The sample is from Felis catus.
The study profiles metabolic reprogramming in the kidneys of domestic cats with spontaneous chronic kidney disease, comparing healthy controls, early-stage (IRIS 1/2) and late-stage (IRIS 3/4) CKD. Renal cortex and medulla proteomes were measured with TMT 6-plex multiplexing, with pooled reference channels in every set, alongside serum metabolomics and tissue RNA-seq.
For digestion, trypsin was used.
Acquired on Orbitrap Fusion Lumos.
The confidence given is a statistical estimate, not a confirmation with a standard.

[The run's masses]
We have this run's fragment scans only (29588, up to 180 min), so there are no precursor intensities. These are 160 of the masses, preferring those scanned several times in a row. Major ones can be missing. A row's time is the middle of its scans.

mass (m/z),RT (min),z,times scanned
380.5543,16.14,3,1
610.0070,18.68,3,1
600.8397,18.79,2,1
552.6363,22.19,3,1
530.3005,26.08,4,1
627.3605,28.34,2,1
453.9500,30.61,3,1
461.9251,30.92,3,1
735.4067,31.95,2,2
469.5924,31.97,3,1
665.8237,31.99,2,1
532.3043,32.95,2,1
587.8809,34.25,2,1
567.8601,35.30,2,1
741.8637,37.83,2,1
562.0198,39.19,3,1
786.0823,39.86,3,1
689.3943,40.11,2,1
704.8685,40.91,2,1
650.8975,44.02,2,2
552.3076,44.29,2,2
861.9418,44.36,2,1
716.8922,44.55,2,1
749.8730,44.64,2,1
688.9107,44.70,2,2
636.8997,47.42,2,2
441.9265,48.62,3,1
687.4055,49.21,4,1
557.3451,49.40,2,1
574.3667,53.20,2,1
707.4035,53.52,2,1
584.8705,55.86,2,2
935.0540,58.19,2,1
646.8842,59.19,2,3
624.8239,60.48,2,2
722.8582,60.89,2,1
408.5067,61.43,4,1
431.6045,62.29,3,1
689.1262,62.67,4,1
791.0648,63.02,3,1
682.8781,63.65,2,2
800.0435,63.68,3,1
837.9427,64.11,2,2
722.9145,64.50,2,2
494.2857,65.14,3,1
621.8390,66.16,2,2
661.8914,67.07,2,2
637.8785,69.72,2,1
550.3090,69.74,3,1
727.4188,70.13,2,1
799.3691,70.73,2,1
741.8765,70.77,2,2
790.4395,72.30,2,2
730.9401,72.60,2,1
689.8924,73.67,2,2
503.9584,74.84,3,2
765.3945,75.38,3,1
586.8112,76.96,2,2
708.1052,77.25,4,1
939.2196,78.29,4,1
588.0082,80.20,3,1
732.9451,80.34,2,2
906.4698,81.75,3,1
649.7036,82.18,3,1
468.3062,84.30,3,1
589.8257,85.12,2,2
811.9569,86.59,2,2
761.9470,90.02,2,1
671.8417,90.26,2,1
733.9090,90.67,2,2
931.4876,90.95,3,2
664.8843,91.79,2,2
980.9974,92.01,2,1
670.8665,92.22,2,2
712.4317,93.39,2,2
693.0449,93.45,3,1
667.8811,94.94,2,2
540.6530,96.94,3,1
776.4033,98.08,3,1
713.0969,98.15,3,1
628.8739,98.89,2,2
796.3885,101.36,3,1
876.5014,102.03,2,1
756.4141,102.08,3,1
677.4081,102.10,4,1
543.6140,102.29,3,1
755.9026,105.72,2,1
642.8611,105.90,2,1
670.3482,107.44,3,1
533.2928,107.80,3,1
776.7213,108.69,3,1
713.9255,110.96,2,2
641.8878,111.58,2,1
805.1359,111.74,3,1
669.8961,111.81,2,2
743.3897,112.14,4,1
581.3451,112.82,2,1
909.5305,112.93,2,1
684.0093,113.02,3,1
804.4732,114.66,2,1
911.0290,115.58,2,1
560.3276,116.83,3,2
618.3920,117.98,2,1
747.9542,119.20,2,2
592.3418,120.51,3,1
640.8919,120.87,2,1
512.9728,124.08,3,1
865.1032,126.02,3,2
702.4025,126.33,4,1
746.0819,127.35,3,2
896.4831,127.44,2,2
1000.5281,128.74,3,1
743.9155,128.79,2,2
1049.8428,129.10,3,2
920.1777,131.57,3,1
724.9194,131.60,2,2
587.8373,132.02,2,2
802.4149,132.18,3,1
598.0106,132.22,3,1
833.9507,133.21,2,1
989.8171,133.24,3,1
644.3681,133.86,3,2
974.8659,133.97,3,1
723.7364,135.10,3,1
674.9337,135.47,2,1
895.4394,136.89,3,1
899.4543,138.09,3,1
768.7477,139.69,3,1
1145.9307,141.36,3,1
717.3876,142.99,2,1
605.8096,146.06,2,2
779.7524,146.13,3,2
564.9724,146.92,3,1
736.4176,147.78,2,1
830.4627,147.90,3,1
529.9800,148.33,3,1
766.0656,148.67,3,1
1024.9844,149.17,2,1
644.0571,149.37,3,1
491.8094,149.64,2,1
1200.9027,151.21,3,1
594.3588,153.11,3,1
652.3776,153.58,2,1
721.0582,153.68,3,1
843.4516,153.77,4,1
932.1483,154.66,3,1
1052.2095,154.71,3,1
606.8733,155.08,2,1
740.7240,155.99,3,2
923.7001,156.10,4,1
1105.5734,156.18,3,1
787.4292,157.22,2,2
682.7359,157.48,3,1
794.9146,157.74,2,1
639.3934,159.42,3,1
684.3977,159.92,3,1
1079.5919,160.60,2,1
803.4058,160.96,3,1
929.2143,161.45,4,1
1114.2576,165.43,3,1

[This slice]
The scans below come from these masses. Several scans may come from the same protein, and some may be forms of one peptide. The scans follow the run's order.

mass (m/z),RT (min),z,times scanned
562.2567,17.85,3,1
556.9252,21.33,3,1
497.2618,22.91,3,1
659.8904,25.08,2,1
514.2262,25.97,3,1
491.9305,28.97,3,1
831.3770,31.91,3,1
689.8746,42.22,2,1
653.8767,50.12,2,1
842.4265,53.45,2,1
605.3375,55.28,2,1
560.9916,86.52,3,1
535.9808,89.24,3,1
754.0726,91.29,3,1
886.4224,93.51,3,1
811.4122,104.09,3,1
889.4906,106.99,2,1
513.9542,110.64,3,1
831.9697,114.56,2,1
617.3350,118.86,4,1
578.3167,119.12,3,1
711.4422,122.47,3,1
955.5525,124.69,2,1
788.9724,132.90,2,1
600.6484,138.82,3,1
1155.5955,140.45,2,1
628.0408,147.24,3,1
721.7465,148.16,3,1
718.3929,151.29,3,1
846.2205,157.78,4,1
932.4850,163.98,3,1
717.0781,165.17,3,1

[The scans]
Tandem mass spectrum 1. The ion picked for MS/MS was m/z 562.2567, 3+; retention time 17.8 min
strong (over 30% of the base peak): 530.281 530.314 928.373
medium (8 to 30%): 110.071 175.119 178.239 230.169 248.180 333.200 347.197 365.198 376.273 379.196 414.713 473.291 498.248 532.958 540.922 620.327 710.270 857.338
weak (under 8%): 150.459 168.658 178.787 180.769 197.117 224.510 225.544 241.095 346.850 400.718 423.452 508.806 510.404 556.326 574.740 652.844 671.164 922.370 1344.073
First choice: K[TMT6plex]DM[Oxidation]HAFQC[Carbamidomethyl]SC[Carbamidomethyl]R
Est. probability: 80%
Other candidates: [TMT6plex]-KDM[Oxidation]HAFQC[Carbamidomethyl]SC[Carbamidomethyl]R [10%]
The peaks do not settle the modification site.
From: Phenazine biosynthesis like protein domain containing (PBLD, A0ABI7ZBV2)
Fragment assignments (first sequence): 110.071: imm(H) | 175.119: y1 | 230.169: whole tag | 379.196: b4++ | 414.713: b5++ | 473.291: b2 | 540.922: p-CH4SO+++ | 556.326: b3-CH4SO | 620.327: b3 | 710.270: y5 | 857.338: y6 | 928.373: y7

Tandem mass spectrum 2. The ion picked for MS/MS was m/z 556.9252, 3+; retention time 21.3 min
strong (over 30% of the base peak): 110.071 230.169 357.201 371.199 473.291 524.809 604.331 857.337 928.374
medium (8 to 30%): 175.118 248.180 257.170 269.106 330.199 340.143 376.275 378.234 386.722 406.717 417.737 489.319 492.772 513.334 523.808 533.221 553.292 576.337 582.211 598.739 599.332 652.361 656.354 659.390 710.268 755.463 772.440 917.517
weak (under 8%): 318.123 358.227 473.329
First choice: K[TMT6plex]DMHAFQC[Carbamidomethyl]SC[Carbamidomethyl]R
Est. probability: 85%
Other candidates: [TMT6plex]-KDMHAFQC[Carbamidomethyl]SC[Carbamidomethyl]R [10%]
The peaks do not settle the modification site.
From: Phenazine biosynthesis like protein domain containing (PBLD, A0ABI7ZBV2)
Fragment assignments (first sequence): 110.071: imm(H) | 175.118: y1 | 230.169: whole tag | 269.106: internal MH | 318.123: y2-NH3 | 340.143: internal MHA | 371.199: b4++ | 406.717: b5++ | 473.291: b2 | 533.221: y8++ | 576.337: a3 | 582.211: y4 | 598.739: y9++ | 604.331: b3 | 710.268: y5 | 857.337: y6 | 928.374: y7

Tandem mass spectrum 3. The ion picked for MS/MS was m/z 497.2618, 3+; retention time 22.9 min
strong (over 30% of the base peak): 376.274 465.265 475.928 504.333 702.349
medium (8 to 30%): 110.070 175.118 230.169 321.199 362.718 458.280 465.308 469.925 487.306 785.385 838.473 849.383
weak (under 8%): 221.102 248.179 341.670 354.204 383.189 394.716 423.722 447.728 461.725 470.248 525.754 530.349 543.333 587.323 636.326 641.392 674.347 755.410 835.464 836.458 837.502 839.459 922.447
First choice: [TMT6plex]-LDEDM[Oxidation]HQK[TMT6plex]
Est. probability: 99%
From: Phenazine biosynthesis like protein domain containing (PBLD, A0ABI7ZBV2)
Fragment assignments: 110.070: imm(H) | 230.169: whole tag | 321.199: y3++ | 362.718: y4-CH4SO++ | 376.274: y1 | 394.716: y4++ | 458.280: b2 | 475.928: p-CH4SO+++ | 487.306: y2-NH3 | 504.333: y2 | 587.323: b3 | 641.392: y3 | 702.349: b4 | 785.385: b5-CH4SO | 839.459: y5-CH4SO | 849.383: b5 | 922.447: b6-CH4SO

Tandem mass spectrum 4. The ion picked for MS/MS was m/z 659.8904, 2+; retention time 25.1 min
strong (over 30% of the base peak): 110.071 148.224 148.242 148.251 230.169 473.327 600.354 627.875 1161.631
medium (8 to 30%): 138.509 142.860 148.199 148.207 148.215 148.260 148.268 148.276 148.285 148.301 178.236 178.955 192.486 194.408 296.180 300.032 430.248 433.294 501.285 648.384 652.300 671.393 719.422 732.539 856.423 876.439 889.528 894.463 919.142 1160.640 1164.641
First choice: [TMT6plex]-AEAVASQGK[TMT6plex]
Est. probability: 99%
From: Ribosome receptor lysine/proline rich domain-containing protein (RRBP1, A0ABI7VW46)
Fragment assignments: 230.169: whole tag | 430.248: b2 | 433.294: y2 | 501.285: b3 | 600.354: b4 | 648.384: y4 | 671.393: b5 | 719.422: y5 | 889.528: y7

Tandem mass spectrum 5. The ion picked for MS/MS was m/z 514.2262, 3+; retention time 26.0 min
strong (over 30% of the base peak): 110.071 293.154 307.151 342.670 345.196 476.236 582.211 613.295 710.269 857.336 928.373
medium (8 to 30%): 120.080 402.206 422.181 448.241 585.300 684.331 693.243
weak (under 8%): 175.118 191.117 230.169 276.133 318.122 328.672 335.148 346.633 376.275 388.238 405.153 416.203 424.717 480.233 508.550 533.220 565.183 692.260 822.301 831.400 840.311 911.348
Compared with scan 2, this peptide measures about 128.10 Da lighter. Recurring here: that scan's y1, y4, y5, y6, y7 and y8++. Moved by the same mass, divided by the ion's charge: scan 2's b2 to 345.196 (b1 here), b3 to 476.236 (b2 here), b4++ to 307.151 (b3++ here), b5++ to 342.670 (b4++ here).
First choice: [TMT6plex]-DMHAFQC[Carbamidomethyl]SC[Carbamidomethyl]R
Est. probability: 99%
From: Phenazine biosynthesis like protein domain containing (PBLD, A0ABI7ZBV2)
Fragment assignments: 110.071: imm(H) | 120.080: imm(F) | 175.118: y1 | 230.169: whole tag | 276.133: internal FQ | 307.151: b3++ | 318.122: y2-NH3 | 335.148: y2 | 342.670: b4++ | 345.196: b1 | 346.633: y5-H2O++ | 405.153: y3-NH3 | 416.203: b5++ | 422.181: y3 | 448.241: a2 | 476.236: b2 | 480.233: b6++ | 508.550: p-NH3+++ | 533.220: y8++ | 565.183: y4-NH3 | 582.211: y4 | 585.300: a3 | 613.295: b3 | 684.331: b4 | 692.260: y5-H2O | 693.243: y5-NH3 | 710.269: y5 | 831.400: b5 | 840.311: y6-NH3 | 857.336: y6 | 911.348: y7-NH3 | 928.373: y7

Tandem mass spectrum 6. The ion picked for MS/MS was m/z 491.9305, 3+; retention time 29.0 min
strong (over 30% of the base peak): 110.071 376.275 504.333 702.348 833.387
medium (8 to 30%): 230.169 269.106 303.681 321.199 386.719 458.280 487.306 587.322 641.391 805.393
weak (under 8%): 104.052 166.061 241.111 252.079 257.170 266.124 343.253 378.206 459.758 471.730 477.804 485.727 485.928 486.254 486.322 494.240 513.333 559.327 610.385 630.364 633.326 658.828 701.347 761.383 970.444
Relative to scan 3, the neutral mass is about 15.99 Da lighter. Shared peaks include scan 3's b2, b3, b4, y1, y2, y3 and y3++. Shifted by that mass, divided by the ion's charge: scan 3's b5 to 833.387, y4++ to 386.719.
First choice: [TMT6plex]-LDEDMHQK[TMT6plex]
Est. probability: 99%
From: Phenazine biosynthesis like protein domain containing (PBLD, A0ABI7ZBV2)
Fragment assignments: 104.052: imm(M) | 110.071: imm(H) | 230.169: whole tag | 241.111: internal MH-CO | 266.124: internal HQ | 269.106: internal MH | 321.199: y3++ | 343.253: b1 | 376.275: y1 | 378.206: y4-NH3++ | 386.719: y4++ | 458.280: b2 | 485.727: b6++ | 485.928: p-H2O+++ | 486.254: p-NH3+++ | 486.322: y2-H2O | 487.306: y2-NH3 | 504.333: y2 | 559.327: a3 | 587.322: b3 | 641.391: y3 | 702.348: b4 | 805.393: a5 | 833.387: b5 | 970.444: b6

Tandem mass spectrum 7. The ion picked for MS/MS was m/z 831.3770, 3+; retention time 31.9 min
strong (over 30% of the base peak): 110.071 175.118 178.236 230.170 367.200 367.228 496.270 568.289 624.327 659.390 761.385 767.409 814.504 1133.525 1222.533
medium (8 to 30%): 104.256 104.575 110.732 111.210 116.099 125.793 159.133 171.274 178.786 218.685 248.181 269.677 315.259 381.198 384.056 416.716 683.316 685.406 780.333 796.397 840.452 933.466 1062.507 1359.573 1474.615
First choice: [TMT6plex]-HEQHAWDHC[Carbamidomethyl]EHLDYVMR
Est. probability: 99%
From: NADH dehydrogenase [ubiquinone] 1 beta subcomplex subunit 7 (NDUFB7, A0ABI8AS26)
Fragment assignments: 110.071: imm(H) | 175.118: y1 | 230.170: whole tag | 367.228: b1 | 381.198: b4++ | 416.716: b5++ | 496.270: b2 | 568.289: y4 | 624.327: b3 | 683.316: y5 | 761.385: b4 | 780.333: b10++ | 796.397: y6 | 933.466: y7 | 1062.507: y8 | 1133.525: b7 | 1222.533: y9 | 1359.573: y10 | 1474.615: y11

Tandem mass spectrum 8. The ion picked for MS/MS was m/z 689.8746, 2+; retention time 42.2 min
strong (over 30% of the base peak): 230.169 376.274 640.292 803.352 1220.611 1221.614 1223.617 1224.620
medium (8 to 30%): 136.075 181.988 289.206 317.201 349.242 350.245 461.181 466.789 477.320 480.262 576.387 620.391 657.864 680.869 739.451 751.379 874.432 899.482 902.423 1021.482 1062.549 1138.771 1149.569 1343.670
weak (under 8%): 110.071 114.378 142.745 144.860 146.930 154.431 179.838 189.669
First choice: [TMT6plex]-SYC[Carbamidomethyl]YVTK[TMT6plex]
Est. probability: 99%
From: isopentenyl-diphosphate Delta-isomerase (IDI1, A0ABI7YN79)
Fragment assignments: 136.075: imm(Y) | 230.169: whole tag | 289.206: a1 | 317.201: b1 | 376.274: y1 | 477.320: y2 | 480.262: b2 | 576.387: y3 | 640.292: b3 | 680.869: p-H2O++ | 739.451: y4 | 803.352: b4 | 874.432: a5 | 899.482: y5 | 902.423: b5 | 1062.549: y6

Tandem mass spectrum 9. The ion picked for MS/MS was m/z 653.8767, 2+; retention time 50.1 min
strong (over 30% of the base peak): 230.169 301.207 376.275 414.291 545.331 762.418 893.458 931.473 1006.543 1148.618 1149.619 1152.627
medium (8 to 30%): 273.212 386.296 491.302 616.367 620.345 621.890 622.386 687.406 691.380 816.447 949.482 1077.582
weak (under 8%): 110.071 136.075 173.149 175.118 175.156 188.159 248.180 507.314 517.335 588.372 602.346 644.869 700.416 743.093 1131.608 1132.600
First choice: [TMT6plex]-ALMAAEDK[TMT6plex]
Est. probability: 99%
From: Tropomyosin 1 (TPM1, A0ABI7YX75)
Fragment assignments: 230.169: whole tag | 273.212: a1 | 301.207: b1 | 376.275: y1 | 386.296: a2 | 414.291: b2 | 491.302: y2 | 517.335: a3 | 545.331: b3 | 588.372: a4 | 616.367: b4 | 620.345: y3 | 644.869: p-H2O++ | 687.406: b5 | 691.380: y4 | 762.418: y5 | 816.447: b6 | 893.458: y6 | 931.473: b7 | 1006.543: y7

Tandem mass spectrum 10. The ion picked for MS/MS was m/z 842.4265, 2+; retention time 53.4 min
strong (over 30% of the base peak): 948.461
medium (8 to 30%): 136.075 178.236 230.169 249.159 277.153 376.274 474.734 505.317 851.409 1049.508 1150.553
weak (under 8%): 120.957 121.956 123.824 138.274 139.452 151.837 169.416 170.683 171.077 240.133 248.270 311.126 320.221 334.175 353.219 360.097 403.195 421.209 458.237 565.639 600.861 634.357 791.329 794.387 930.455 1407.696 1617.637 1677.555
First choice: YLGSLTTPGC[Carbamidomethyl]EEK[TMT6plex]
Est. probability: 99%
From: Carbonic anhydrase (CA4, A0ABI7XS31)
Fragment assignments: 136.075: imm(Y) | 230.169: whole tag | 249.159: a2 | 277.153: b2 | 334.175: b3 | 376.274: y1 | 403.195: b4-H2O | 421.209: b4 | 474.734: y6++ | 505.317: y2 | 634.357: y3 | 794.387: y4 | 851.409: y5 | 930.455: y6-H2O | 948.461: y6 | 1049.508: y7 | 1150.553: y8 | 1407.696: y11

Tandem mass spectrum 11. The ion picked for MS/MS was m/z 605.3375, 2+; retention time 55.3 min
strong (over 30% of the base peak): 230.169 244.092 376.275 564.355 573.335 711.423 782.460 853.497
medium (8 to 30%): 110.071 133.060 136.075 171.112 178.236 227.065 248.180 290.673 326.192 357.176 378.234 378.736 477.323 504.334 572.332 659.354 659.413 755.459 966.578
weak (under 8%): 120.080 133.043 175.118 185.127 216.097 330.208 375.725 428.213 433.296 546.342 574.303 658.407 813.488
First choice: DQIAAFSTK[TMT6plex]
Est. probability: 99%
From: Carbonic anhydrase (CA4, A0ABI7XS31)
Fragment assignments: 120.080: imm(F) | 185.127: internal IA | 216.097: a2 | 227.065: b2-NH3 | 230.169: whole tag | 244.092: b2 | 357.176: b3 | 376.275: y1 | 428.213: b4 | 477.323: y2 | 546.342: y3-H2O | 564.355: y3 | 711.423: y4 | 782.460: y5 | 853.497: y6 | 966.578: y7

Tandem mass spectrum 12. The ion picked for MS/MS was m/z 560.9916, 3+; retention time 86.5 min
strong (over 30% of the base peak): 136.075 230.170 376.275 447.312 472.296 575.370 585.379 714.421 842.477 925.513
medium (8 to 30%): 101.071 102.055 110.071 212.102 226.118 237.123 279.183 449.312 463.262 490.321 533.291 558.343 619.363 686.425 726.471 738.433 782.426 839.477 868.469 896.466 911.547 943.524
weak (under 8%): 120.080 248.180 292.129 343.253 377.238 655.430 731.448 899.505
First choice: [TMT6plex]-LELEQTYQAK[TMT6plex]
Est. probability: 99%
From: Lamin B2 (LMNB2, A0ABI7YKX7)
Fragment assignments: 101.071: imm(Q) | 102.055: imm(E) | 136.075: imm(Y) | 230.170: whole tag | 292.129: internal YQ | 343.253: b1 | 376.275: y1 | 447.312: y2 | 472.296: b2 | 558.343: y3-NH3 | 575.370: y3 | 585.379: b3 | 686.425: a4 | 714.421: b4 | 738.433: y4 | 839.477: y5 | 842.477: b5 | 925.513: b6-H2O | 943.524: b6

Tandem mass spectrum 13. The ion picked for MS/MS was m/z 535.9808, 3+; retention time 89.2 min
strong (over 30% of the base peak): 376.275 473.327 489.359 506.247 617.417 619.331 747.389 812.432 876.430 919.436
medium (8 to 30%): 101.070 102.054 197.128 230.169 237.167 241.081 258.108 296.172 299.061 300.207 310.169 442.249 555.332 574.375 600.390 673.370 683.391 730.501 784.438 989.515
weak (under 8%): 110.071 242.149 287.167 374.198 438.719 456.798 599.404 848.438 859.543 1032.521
First choice: [TMT6plex]-M[Oxidation]EIQEIQLK[TMT6plex]
Est. probability: 50%
Other candidates: [TMT6plex]-M[Oxidation]ELQEIQLK[TMT6plex] [50%]
Leucine and isoleucine cannot be told apart here.
From: Tropomyosin 1 (TPM1, A0ABI7YX75)
Fragment assignments (first sequence): 101.070: imm(Q) | 102.054: imm(E) | 230.169: whole tag | 242.149: internal IQ | 258.108: internal QE | 376.275: y1 | 442.249: b2-CH4SO | 489.359: y2 | 506.247: b2 | 555.332: b3-CH4SO | 599.404: y3-H2O | 600.390: y3-NH3 | 617.417: y3 | 619.331: b3 | 683.391: b4-CH4SO | 730.501: y4 | 747.389: b4 | 812.432: b5-CH4SO | 848.438: a5 | 859.543: y5 | 876.430: b5 | 989.515: b6

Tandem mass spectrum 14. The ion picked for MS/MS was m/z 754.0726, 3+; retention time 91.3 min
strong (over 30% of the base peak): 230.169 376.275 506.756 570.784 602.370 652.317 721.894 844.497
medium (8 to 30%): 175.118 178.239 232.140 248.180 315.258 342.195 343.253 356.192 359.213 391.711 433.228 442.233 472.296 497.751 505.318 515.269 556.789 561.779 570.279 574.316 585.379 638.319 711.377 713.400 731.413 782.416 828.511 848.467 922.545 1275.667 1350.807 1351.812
First choice: [TMT6plex]-TGWHATEQYIIEPEK[TMT6plex]
Est. probability: 99%
From: Dimethylglycine dehydrogenase (DMGDH, A0ABI7YBQ1)
Fragment assignments: 230.169: whole tag | 356.192: b4++ | 376.275: y1 | 391.711: b5++ | 433.228: b6-H2O++ | 442.233: b6++ | 497.751: b7-H2O++ | 505.318: y2 | 506.756: b7++ | 561.779: b8-H2O++ | 570.784: b8++ | 574.316: b3 | 602.370: y3 | 652.317: b9++ | 711.377: b4 | 713.400: y4-H2O | 731.413: y4 | 782.416: b5 | 844.497: y5

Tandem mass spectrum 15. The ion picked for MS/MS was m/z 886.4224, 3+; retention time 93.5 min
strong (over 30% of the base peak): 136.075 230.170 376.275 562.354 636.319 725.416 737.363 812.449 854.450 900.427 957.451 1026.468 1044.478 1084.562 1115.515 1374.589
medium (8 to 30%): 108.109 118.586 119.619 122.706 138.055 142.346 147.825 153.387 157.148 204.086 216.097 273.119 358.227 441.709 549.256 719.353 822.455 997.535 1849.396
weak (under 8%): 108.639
First choice: [TMT6plex]-QYDTYGSAGSDAGASGQSYWK[TMT6plex]
Est. probability: 99%
From: DnaJ heat shock protein family (Hsp40) member A3 (DNAJA3, A0ABI7WH61)
Fragment assignments: 136.075: imm(Y) | 216.097: internal QS | 230.170: whole tag | 273.119: internal SGQ | 358.227: b1 | 376.275: y1 | 562.354: y2 | 636.319: b3 | 719.353: b4-H2O | 725.416: y3 | 737.363: b4 | 812.449: y4 | 900.427: b5 | 957.451: b6 | 997.535: y6 | 1026.468: b7-H2O | 1044.478: b7 | 1084.562: y7 | 1115.515: b8 | 1374.589: b11

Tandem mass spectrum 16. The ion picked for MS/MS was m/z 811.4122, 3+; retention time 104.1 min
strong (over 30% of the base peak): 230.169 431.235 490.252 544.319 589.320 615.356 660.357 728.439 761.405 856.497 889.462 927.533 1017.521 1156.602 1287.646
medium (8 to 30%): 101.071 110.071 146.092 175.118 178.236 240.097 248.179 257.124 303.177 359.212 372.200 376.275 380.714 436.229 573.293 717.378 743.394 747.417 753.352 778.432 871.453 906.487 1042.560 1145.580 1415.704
First choice: [TMT6plex]-EMVATQQQMNDAQLALQQR
Est. probability: 99%
From: NADH dehydrogenase [ubiquinone] 1 beta subcomplex subunit 7 (NDUFB7, A0ABI8AS26)
Fragment assignments: 101.071: imm(Q) | 175.118: y1 | 230.169: whole tag | 257.124: internal QQ | 303.177: y2 | 359.212: b1 | 431.235: y3 | 490.252: b2 | 544.319: y4 | 589.320: b3 | 615.356: y5 | 660.357: b4 | 728.439: y6 | 743.394: b5-H2O | 761.405: b5 | 856.497: y7 | 871.453: b6-H2O | 889.462: b6 | 927.533: y8 | 1017.521: b7 | 1042.560: y9 | 1145.580: b8 | 1156.602: y10 | 1287.646: y11 | 1415.704: y12

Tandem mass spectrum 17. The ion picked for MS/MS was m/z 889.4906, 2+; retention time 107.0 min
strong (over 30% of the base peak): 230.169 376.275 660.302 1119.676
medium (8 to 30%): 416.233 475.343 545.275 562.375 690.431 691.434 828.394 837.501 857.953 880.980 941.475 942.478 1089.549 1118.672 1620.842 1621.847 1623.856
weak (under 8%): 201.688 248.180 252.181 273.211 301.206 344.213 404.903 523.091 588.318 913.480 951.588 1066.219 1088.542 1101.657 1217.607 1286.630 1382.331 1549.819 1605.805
First choice: [TMT6plex]-ADEDPALFQSVK[TMT6plex]
Est. probability: 99%
From: Phosphatidylinositol transfer protein beta isoform (PITPNB, A0ABI8AA71)
Fragment assignments: 230.169: whole tag | 273.211: a1 | 301.206: b1 | 376.275: y1 | 416.233: b2 | 475.343: y2 | 545.275: b3 | 562.375: y3 | 660.302: b4 | 690.431: y4 | 828.394: b6 | 837.501: y5 | 880.980: p-NH3++ | 913.480: a7 | 941.475: b7 | 1088.542: b8 | 1101.657: y8-NH3 | 1118.672: y8

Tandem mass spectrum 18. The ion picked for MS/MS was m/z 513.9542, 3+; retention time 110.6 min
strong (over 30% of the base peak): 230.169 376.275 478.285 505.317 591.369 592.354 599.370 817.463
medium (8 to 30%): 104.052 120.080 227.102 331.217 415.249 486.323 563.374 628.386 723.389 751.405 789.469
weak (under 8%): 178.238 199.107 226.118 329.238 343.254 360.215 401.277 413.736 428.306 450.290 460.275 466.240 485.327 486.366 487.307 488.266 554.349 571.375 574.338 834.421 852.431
First choice: [TMT6plex]-TFLPEMSEK[TMT6plex]
Est. probability: 99%
From: NADH dehydrogenase [ubiquinone] 1 alpha subcomplex subunit 10, mitochondrial (NDUFA10, A0ABI7X5N5)
Fragment assignments: 104.052: imm(M) | 120.080: imm(F) | 199.107: internal PE-CO | 227.102: internal PE | 230.169: whole tag | 331.217: b1 | 376.275: y1 | 450.290: a2 | 460.275: b2-H2O | 466.240: y6-H2O++ | 478.285: b2 | 487.307: y2-H2O | 505.317: y2 | 563.374: a3 | 574.338: y3-H2O | 591.369: b3 | 592.354: y3 | 723.389: y4 | 789.469: a5 | 817.463: b5 | 834.421: y5-H2O | 852.431: y5

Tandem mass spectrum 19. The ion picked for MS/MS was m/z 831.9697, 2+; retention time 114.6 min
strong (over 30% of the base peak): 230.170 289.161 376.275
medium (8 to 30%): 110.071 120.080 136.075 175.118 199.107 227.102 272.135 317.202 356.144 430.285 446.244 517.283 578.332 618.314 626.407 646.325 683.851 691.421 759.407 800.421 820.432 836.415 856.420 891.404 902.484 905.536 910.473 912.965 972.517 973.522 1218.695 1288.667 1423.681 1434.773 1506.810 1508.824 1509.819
First choice: [TMT6plex]-SEAELAAALSDK[TMT6plex]
Est. probability: 99%
From: Lamin B2 (LMNB2, A0ABI7YKX7)
Fragment assignments: 230.170: whole tag | 317.202: b1 | 376.275: y1 | 446.244: b2 | 517.283: b3 | 578.332: y3 | 646.325: b4 | 691.421: y4 | 759.407: b5 | 972.517: b8 | 973.522: b8 13C

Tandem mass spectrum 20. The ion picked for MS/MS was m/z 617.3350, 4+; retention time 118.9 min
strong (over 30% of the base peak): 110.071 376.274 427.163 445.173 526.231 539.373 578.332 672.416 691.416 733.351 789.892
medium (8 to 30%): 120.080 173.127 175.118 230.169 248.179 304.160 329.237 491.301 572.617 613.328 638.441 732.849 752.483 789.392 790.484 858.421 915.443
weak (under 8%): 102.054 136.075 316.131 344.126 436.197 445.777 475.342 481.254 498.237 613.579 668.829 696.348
First choice: [TMT6plex]-VPIVNHLEFLRDEELEER
Est. probability: 90%
From: HECT-type E3 ubiquitin transferase (HUWE1, A0ABI7WBH8)
Fragment assignments: 102.054: imm(E) | 110.071: imm(H) | 120.080: imm(F) | 175.118: y1 | 230.169: whole tag | 304.160: y2 | 329.237: b1 | 539.373: b3 | 638.441: b4 | 732.849: y11++ | 733.351: y11++ 13C | 752.483: b5 | 789.392: y12++ | 789.892: y12++ 13C

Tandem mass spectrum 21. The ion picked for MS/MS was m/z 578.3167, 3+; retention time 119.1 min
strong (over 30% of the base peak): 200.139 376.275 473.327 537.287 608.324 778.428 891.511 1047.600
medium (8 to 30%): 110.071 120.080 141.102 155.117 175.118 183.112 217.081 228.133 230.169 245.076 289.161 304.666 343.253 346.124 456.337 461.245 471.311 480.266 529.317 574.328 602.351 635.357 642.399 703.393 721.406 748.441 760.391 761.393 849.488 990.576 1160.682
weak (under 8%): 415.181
First choice: NITDELGVLGIAGPHAR
Est. probability: 99%
From: Dimethylglycine dehydrogenase (DMGDH, A0ABI7YBQ1)
Fragment assignments: 110.071: imm(H) | 175.118: y1 | 200.139: a2 | 217.081: internal TD | 228.133: b2 | 245.076: internal DE | 304.666: y6++ | 346.124: internal TDE | 415.181: internal DELG | 480.266: y4 | 537.287: y5 | 608.324: y6 | 721.406: y7 | 778.428: y8 | 891.511: y9 | 990.576: y10 | 1047.600: y11 | 1160.682: y12

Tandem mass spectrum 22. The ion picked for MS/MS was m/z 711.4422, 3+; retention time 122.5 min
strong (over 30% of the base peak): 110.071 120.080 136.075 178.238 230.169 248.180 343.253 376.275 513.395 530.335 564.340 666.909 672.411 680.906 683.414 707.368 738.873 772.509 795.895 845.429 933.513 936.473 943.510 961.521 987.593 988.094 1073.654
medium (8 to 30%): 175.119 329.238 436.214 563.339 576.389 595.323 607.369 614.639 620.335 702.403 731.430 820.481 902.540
First choice: [TMT6plex]-VMEIK[TMT6plex]PGFPVTVK[TMT6plex]
Est. probability: 99%
From: FAD dependent oxidoreductase domain-containing protein (PIPOX, A0ABI8ALK1)
Fragment assignments: 120.080: imm(F) | 230.169: whole tag | 329.238: b1 | 376.275: y1 | 530.335: b5++ | 576.389: y3 | 607.369: b7++ | 680.906: b8++ | 702.403: b4 | 731.430: internal MEIK[TMT6plex] | 772.509: y5 | 820.481: b11-H2O++ | 902.540: y12++ | 1073.654: y8

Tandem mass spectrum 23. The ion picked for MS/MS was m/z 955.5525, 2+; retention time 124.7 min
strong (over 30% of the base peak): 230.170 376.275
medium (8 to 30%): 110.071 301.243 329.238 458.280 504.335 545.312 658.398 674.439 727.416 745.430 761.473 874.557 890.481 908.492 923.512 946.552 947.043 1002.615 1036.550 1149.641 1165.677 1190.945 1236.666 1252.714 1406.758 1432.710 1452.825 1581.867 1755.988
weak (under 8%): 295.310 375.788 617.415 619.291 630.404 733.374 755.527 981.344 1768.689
First choice: [TMT6plex]-VESLSYQLSGLQK[TMT6plex]
Est. probability: 99%
From: Lamin B2 (LMNB2, A0ABI7YKX7)
Fragment assignments: 230.170: whole tag | 301.243: a1 | 329.238: b1 | 376.275: y1 | 458.280: b2 | 504.335: y2 | 545.312: b3 | 617.415: y3 | 630.404: a4 | 658.398: b4 | 674.439: y4 | 727.416: b5-H2O | 745.430: b5 | 761.473: y5 | 874.557: y6 | 890.481: b6-H2O | 908.492: b6 | 946.552: p-H2O++ | 947.043: p-NH3++ | 1002.615: y7 | 1036.550: b7 | 1149.641: b8 | 1165.677: y8 | 1236.666: b9 | 1252.714: y9 | 1452.825: y11 | 1581.867: y12

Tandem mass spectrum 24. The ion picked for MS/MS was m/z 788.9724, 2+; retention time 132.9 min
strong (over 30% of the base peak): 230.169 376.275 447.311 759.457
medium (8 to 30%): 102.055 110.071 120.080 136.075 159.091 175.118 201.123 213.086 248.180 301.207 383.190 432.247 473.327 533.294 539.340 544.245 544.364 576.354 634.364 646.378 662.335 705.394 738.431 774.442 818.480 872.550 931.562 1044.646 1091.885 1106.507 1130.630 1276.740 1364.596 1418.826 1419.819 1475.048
First choice: [TMT6plex]-AMTILLEEAK[TMT6plex]
Est. probability: 99%
From: Adenosine deaminase RNA specific (ADAR, A0ABI7YZ95)
Fragment assignments: 102.055: imm(E) | 230.169: whole tag | 301.207: b1 | 376.275: y1 | 432.247: b2 | 447.311: y2 | 533.294: b3 | 576.354: y3 | 646.378: b4 | 705.394: y4 | 759.457: b5 | 818.480: y5 | 872.550: b6 | 931.562: y6 | 1044.646: y7 | 1130.630: b8 | 1276.740: y9

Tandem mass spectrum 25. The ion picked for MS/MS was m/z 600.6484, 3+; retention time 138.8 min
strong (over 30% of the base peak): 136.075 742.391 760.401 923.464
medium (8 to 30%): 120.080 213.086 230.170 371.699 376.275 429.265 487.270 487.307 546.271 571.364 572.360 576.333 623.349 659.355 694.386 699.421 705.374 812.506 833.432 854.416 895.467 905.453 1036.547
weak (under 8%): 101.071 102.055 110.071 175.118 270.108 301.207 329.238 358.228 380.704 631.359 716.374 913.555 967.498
First choice: [TMT6plex]-AQFEQLC[Carbamidomethyl]ASLFTR
Est. probability: 99%
From: Heat shock protein family A (Hsp70) member 4 like (HSPA4L, A0ABI7XGG8)
Fragment assignments: 101.071: imm(Q) | 102.055: imm(E) | 120.080: imm(F) | 175.118: y1 | 230.170: whole tag | 301.207: b1 | 429.265: b2 | 576.333: b3 | 623.349: y5 | 694.386: y6 | 705.374: b4 | 833.432: b5 | 854.416: y7 | 967.498: y8

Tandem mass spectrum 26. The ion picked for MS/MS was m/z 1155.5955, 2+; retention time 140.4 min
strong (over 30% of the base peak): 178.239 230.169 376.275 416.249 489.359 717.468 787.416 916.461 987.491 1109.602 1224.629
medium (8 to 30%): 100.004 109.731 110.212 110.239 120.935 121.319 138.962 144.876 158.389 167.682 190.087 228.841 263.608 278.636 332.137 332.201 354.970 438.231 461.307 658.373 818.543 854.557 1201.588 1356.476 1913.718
First choice: [TMT6plex]-WIEEEAVN[Deamidated]GGYDVEIK[TMT6plex]
Est. probability: 90%
From: Dimethylglycine dehydrogenase (DMGDH, A0ABI7YBQ1)
Fragment assignments: 230.169: whole tag | 376.275: y1 | 416.249: b1 | 489.359: y2 | 658.373: b3 | 717.468: y4 | 787.416: b4 | 916.461: b5 | 987.491: b6 | 1109.602: y8 | 1201.588: b8 | 1224.629: y9

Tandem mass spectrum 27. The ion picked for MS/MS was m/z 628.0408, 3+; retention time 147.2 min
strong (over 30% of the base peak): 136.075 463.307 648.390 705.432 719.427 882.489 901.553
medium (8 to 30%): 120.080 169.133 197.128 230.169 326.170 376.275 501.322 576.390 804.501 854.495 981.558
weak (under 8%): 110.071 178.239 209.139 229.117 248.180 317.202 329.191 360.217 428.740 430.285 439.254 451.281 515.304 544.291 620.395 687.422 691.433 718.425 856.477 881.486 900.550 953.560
First choice: [TMT6plex]-SLAFAYVPVELSK[TMT6plex]
Est. probability: 99%
From: Dimethylglycine dehydrogenase (DMGDH, A0ABI7YBQ1)
Fragment assignments: 120.080: imm(F) | 136.075: imm(Y) | 169.133: internal VP-CO | 197.128: internal VP | 229.117: internal VE | 230.169: whole tag | 317.202: b1 | 326.170: internal PVE | 376.275: y1 | 430.285: b2 | 439.254: internal PVEL | 451.281: y6++ | 463.307: y2 | 501.322: b3 | 576.390: y3 | 620.395: a4 | 648.390: b4 | 687.422: y4-H2O | 691.433: a5 | 705.432: y4 | 719.427: b5 | 804.501: y5 | 854.495: a6 | 882.489: b6 | 901.553: y6 | 953.560: a7 | 981.558: b7

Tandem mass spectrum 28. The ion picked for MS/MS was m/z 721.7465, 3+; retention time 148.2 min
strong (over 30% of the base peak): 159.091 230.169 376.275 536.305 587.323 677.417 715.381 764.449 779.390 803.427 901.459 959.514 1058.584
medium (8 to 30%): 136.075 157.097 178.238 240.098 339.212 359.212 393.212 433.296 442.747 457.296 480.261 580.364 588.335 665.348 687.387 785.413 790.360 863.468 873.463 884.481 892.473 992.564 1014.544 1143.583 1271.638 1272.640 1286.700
First choice: [TMT6plex]-QVMQSVGVIDLSPFGK[TMT6plex]
Est. probability: 99%
From: Dimethylglycine dehydrogenase (DMGDH, A0ABI7YBQ1)
Fragment assignments: 157.097: internal VG | 230.169: whole tag | 339.212: y4++ | 376.275: y1 | 433.296: y2 | 457.296: b2 | 580.364: y3 | 588.335: b3 | 677.417: y4 | 764.449: y5 | 785.413: b5-H2O | 803.427: b5 | 884.481: b6-H2O | 959.514: b7 | 992.564: y7 | 1058.584: b8 | 1286.700: b10

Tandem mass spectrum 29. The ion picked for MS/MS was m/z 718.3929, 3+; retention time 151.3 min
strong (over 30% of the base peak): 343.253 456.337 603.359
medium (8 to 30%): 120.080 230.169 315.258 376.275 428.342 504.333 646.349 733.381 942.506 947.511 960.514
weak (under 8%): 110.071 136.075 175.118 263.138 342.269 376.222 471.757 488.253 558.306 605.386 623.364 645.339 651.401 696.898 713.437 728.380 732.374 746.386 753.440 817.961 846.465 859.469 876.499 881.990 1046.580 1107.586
First choice: [TMT6plex]-NVN[Deamidated]STLTFVTLSGELTAR
Est. probability: 60%
Other candidates: [TMT6plex]-N[Deamidated]VNSTLTFVTLSGELTAR [35%]
The peaks do not settle the modification site.
From: Phenazine biosynthesis like protein domain containing (PBLD, A0ABI7ZBV2)
Fragment assignments (first sequence): 120.080: imm(F) | 175.118: y1 | 230.169: whole tag | 558.306: b3 | 645.339: b4 | 646.349: y6 | 728.380: b5-H2O | 733.381: y7 | 746.386: b5 | 846.465: y8 | 859.469: b6 | 942.506: b7-H2O | 947.511: y9 | 960.514: b7 | 1046.580: y10 | 1107.586: b8

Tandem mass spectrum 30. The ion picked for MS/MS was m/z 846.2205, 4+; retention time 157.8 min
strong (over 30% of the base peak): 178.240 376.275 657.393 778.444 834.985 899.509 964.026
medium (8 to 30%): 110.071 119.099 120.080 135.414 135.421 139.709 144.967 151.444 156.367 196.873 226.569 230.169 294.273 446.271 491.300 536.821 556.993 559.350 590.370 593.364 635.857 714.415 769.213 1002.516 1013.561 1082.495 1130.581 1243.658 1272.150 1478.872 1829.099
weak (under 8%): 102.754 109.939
First choice: [TMT6plex]-K[TMT6plex]LEDQLQGGQLEEVILQAENELSLAR
Est. probability: 99%
From: NADH dehydrogenase [ubiquinone] 1 alpha subcomplex subunit 5 (NDUFA5, A0ABI7W182)
Fragment assignments: 230.169: whole tag | 446.271: y4 | 536.821: b5++ | 559.350: y5 | 593.364: b6++ | 657.393: b7++ | 714.415: b9++ | 778.444: b10++ | 834.985: b11++ | 899.509: b12++ | 964.026: b13++ | 1002.516: y9 | 1013.561: b14++ | 1130.581: y10 | 1243.658: y11

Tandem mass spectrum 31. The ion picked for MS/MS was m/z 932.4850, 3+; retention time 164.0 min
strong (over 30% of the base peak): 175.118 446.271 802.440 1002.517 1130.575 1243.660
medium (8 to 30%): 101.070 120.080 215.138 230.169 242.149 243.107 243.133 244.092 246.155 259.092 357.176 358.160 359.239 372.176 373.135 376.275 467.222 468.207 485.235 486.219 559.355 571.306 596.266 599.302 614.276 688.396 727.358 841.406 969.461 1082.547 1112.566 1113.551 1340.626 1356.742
Against scan 30, this peptide measures about 586.42 Da lighter. Recurring here: scan 30's y4, y5, y9, y10 and y11.
First choice: LEDQLQGGQLEEVILQAENELSLAR
Est. probability: 99%
From: NADH dehydrogenase [ubiquinone] 1 alpha subcomplex subunit 5 (NDUFA5, A0ABI7W182)
Fragment assignments: 101.070: imm(Q) | 175.118: y1 | 215.138: a2 | 242.149: internal QL | 243.107: internal QGG | 243.133: b2 | 244.092: internal DQ | 246.155: y2 | 259.092: internal EE | 357.176: internal DQL | 358.160: b3 | 359.239: y3 | 372.176: internal LEE | 373.135: internal EDQ | 446.271: y4 | 468.207: b4-H2O | 485.235: internal DQLQ | 486.219: b4 | 559.355: y5 | 571.306: a5 | 599.302: b5 | 688.396: y6 | 727.358: b6 | 802.440: y7 | 841.406: b8 | 969.461: b9 | 1002.517: y9 | 1082.547: b10 | 1112.566: y10-H2O | 1113.551: y10-NH3 | 1130.575: y10 | 1243.660: y11 | 1340.626: b12 | 1356.742: y12

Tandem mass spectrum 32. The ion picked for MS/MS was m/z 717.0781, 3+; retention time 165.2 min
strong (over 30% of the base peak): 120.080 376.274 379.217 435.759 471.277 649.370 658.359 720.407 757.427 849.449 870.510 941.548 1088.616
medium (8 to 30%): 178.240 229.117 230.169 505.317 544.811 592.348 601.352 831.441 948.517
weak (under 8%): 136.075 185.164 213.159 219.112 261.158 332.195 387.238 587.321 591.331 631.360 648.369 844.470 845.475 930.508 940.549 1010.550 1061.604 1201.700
First choice: [TMT6plex]-DEIAVLAFLVEAGSEK[TMT6plex]
Est. probability: 99%
From: Carbonic anhydrase (CA4, A0ABI7XS31)
Fragment assignments: 120.080: imm(F) | 185.164: internal VL-CO | 213.159: internal VL | 219.112: internal AF | 229.117: internal VE | 230.169: whole tag | 261.158: internal FL | 332.195: internal LAF | 376.274: y1 | 505.317: y2 | 587.321: b3 | 592.348: y3 | 631.360: y4-H2O | 649.370: y4 | 658.359: b4 | 720.407: y5 | 757.427: b5 | 831.441: y6-H2O | 849.449: y6 | 870.510: b6 | 930.508: y7-H2O | 941.548: b7 | 948.517: y7 | 1061.604: y8 | 1088.616: b8 | 1201.700: b9

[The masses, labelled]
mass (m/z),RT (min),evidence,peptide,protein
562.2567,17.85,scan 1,K[TMT6plex]DM[Oxidation]HAFQC[Carbamidomethyl]SC[Carbamidomethyl]R (site uncertain),PBLD
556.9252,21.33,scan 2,K[TMT6plex]DMHAFQC[Carbamidomethyl]SC[Carbamidomethyl]R (site uncertain),PBLD
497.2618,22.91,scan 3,[TMT6plex]-LDEDM[Oxidation]HQK[TMT6plex],PBLD
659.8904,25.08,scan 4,[TMT6plex]-AEAVASQGK[TMT6plex],RRBP1
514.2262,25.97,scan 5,[TMT6plex]-DMHAFQC[Carbamidomethyl]SC[Carbamidomethyl]R,PBLD
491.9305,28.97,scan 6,[TMT6plex]-LDEDMHQK[TMT6plex],PBLD
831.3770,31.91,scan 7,[TMT6plex]-HEQHAWDHC[Carbamidomethyl]EHLDYVMR,NDUFB7
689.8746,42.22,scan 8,[TMT6plex]-SYC[Carbamidomethyl]YVTK[TMT6plex],IDI1
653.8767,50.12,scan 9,[TMT6plex]-ALMAAEDK[TMT6plex],TPM1
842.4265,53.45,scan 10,YLGSLTTPGC[Carbamidomethyl]EEK[TMT6plex],CA4
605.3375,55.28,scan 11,DQIAAFSTK[TMT6plex],CA4
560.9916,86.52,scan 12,[TMT6plex]-LELEQTYQAK[TMT6plex],LMNB2
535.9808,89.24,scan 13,[TMT6plex]-M[Oxidation]EIQEIQLK[TMT6plex] (I or L uncertain),TPM1
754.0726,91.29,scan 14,[TMT6plex]-TGWHATEQYIIEPEK[TMT6plex],DMGDH
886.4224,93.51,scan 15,[TMT6plex]-QYDTYGSAGSDAGASGQSYWK[TMT6plex],DNAJA3
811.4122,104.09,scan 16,[TMT6plex]-EMVATQQQMNDAQLALQQR,NDUFB7
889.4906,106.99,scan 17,[TMT6plex]-ADEDPALFQSVK[TMT6plex],PITPNB
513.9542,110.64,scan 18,[TMT6plex]-TFLPEMSEK[TMT6plex],NDUFA10
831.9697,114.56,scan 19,[TMT6plex]-SEAELAAALSDK[TMT6plex],LMNB2
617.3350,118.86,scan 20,[TMT6plex]-VPIVNHLEFLRDEELEER,HUWE1
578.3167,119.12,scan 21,NITDELGVLGIAGPHAR,DMGDH
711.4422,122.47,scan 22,[TMT6plex]-VMEIK[TMT6plex]PGFPVTVK[TMT6plex],PIPOX
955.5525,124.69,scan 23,[TMT6plex]-VESLSYQLSGLQK[TMT6plex],LMNB2
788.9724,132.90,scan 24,[TMT6plex]-AMTILLEEAK[TMT6plex],ADAR
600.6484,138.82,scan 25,[TMT6plex]-AQFEQLC[Carbamidomethyl]ASLFTR,HSPA4L
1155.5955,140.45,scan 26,[TMT6plex]-WIEEEAVN[Deamidated]GGYDVEIK[TMT6plex],DMGDH
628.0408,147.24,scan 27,[TMT6plex]-SLAFAYVPVELSK[TMT6plex],DMGDH
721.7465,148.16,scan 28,[TMT6plex]-QVMQSVGVIDLSPFGK[TMT6plex],DMGDH
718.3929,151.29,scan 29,[TMT6plex]-NVN[Deamidated]STLTFVTLSGELTAR (site uncertain),PBLD
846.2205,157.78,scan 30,[TMT6plex]-K[TMT6plex]LEDQLQGGQLEEVILQAENELSLAR,NDUFA5
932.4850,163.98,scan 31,LEDQLQGGQLEEVILQAENELSLAR,NDUFA5
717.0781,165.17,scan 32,[TMT6plex]-DEIAVLAFLVEAGSEK[TMT6plex],CA4

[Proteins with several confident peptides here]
- Scans 1, 2, 3, 5, 6 and 29: 4 peptides of Phenazine biosynthesis like protein domain containing (PBLD, A0ABI7ZBV2). These scans cover residues 30-37, 96-113 and 248-258 of its 288 residues.
- Scans 7 and 16: 2 peptides of NADH dehydrogenase [ubiquinone] 1 beta subcomplex subunit 7 (NDUFB7, A0ABI8AS26). These scans cover residues 38-56 and 82-98 of its 128 residues.
- Scans 9 and 13: 2 peptides of Tropomyosin 1 (TPM1, A0ABI7YX75). These scans cover residues 183-191 and 248-255 of its 326 residues.
- Scans 10, 11 and 32: 3 peptides of Carbonic anhydrase (CA4, A0ABI7XS31). These scans cover residues 161-176, 221-233 and 248-256 of its 313 residues.
- Scans 12, 19 and 23: 3 peptides of Lamin B2 (LMNB2, A0ABI7YKX7). These scans cover residues 171-182, 288-297 and 326-338 of its 704 residues.
- Scans 14, 21, 26, 27 and 28: 5 peptides of Dimethylglycine dehydrogenase (DMGDH, A0ABI7YBQ1). These scans cover residues 152-166, 522-537, 604-636 and 810-822 of its 864 residues.
- Scans 30 and 31: 2 peptides of NADH dehydrogenase [ubiquinone] 1 alpha subcomplex subunit 5 (NDUFA5, A0ABI7W182). These scans cover residues 67-92 of its 117 residues.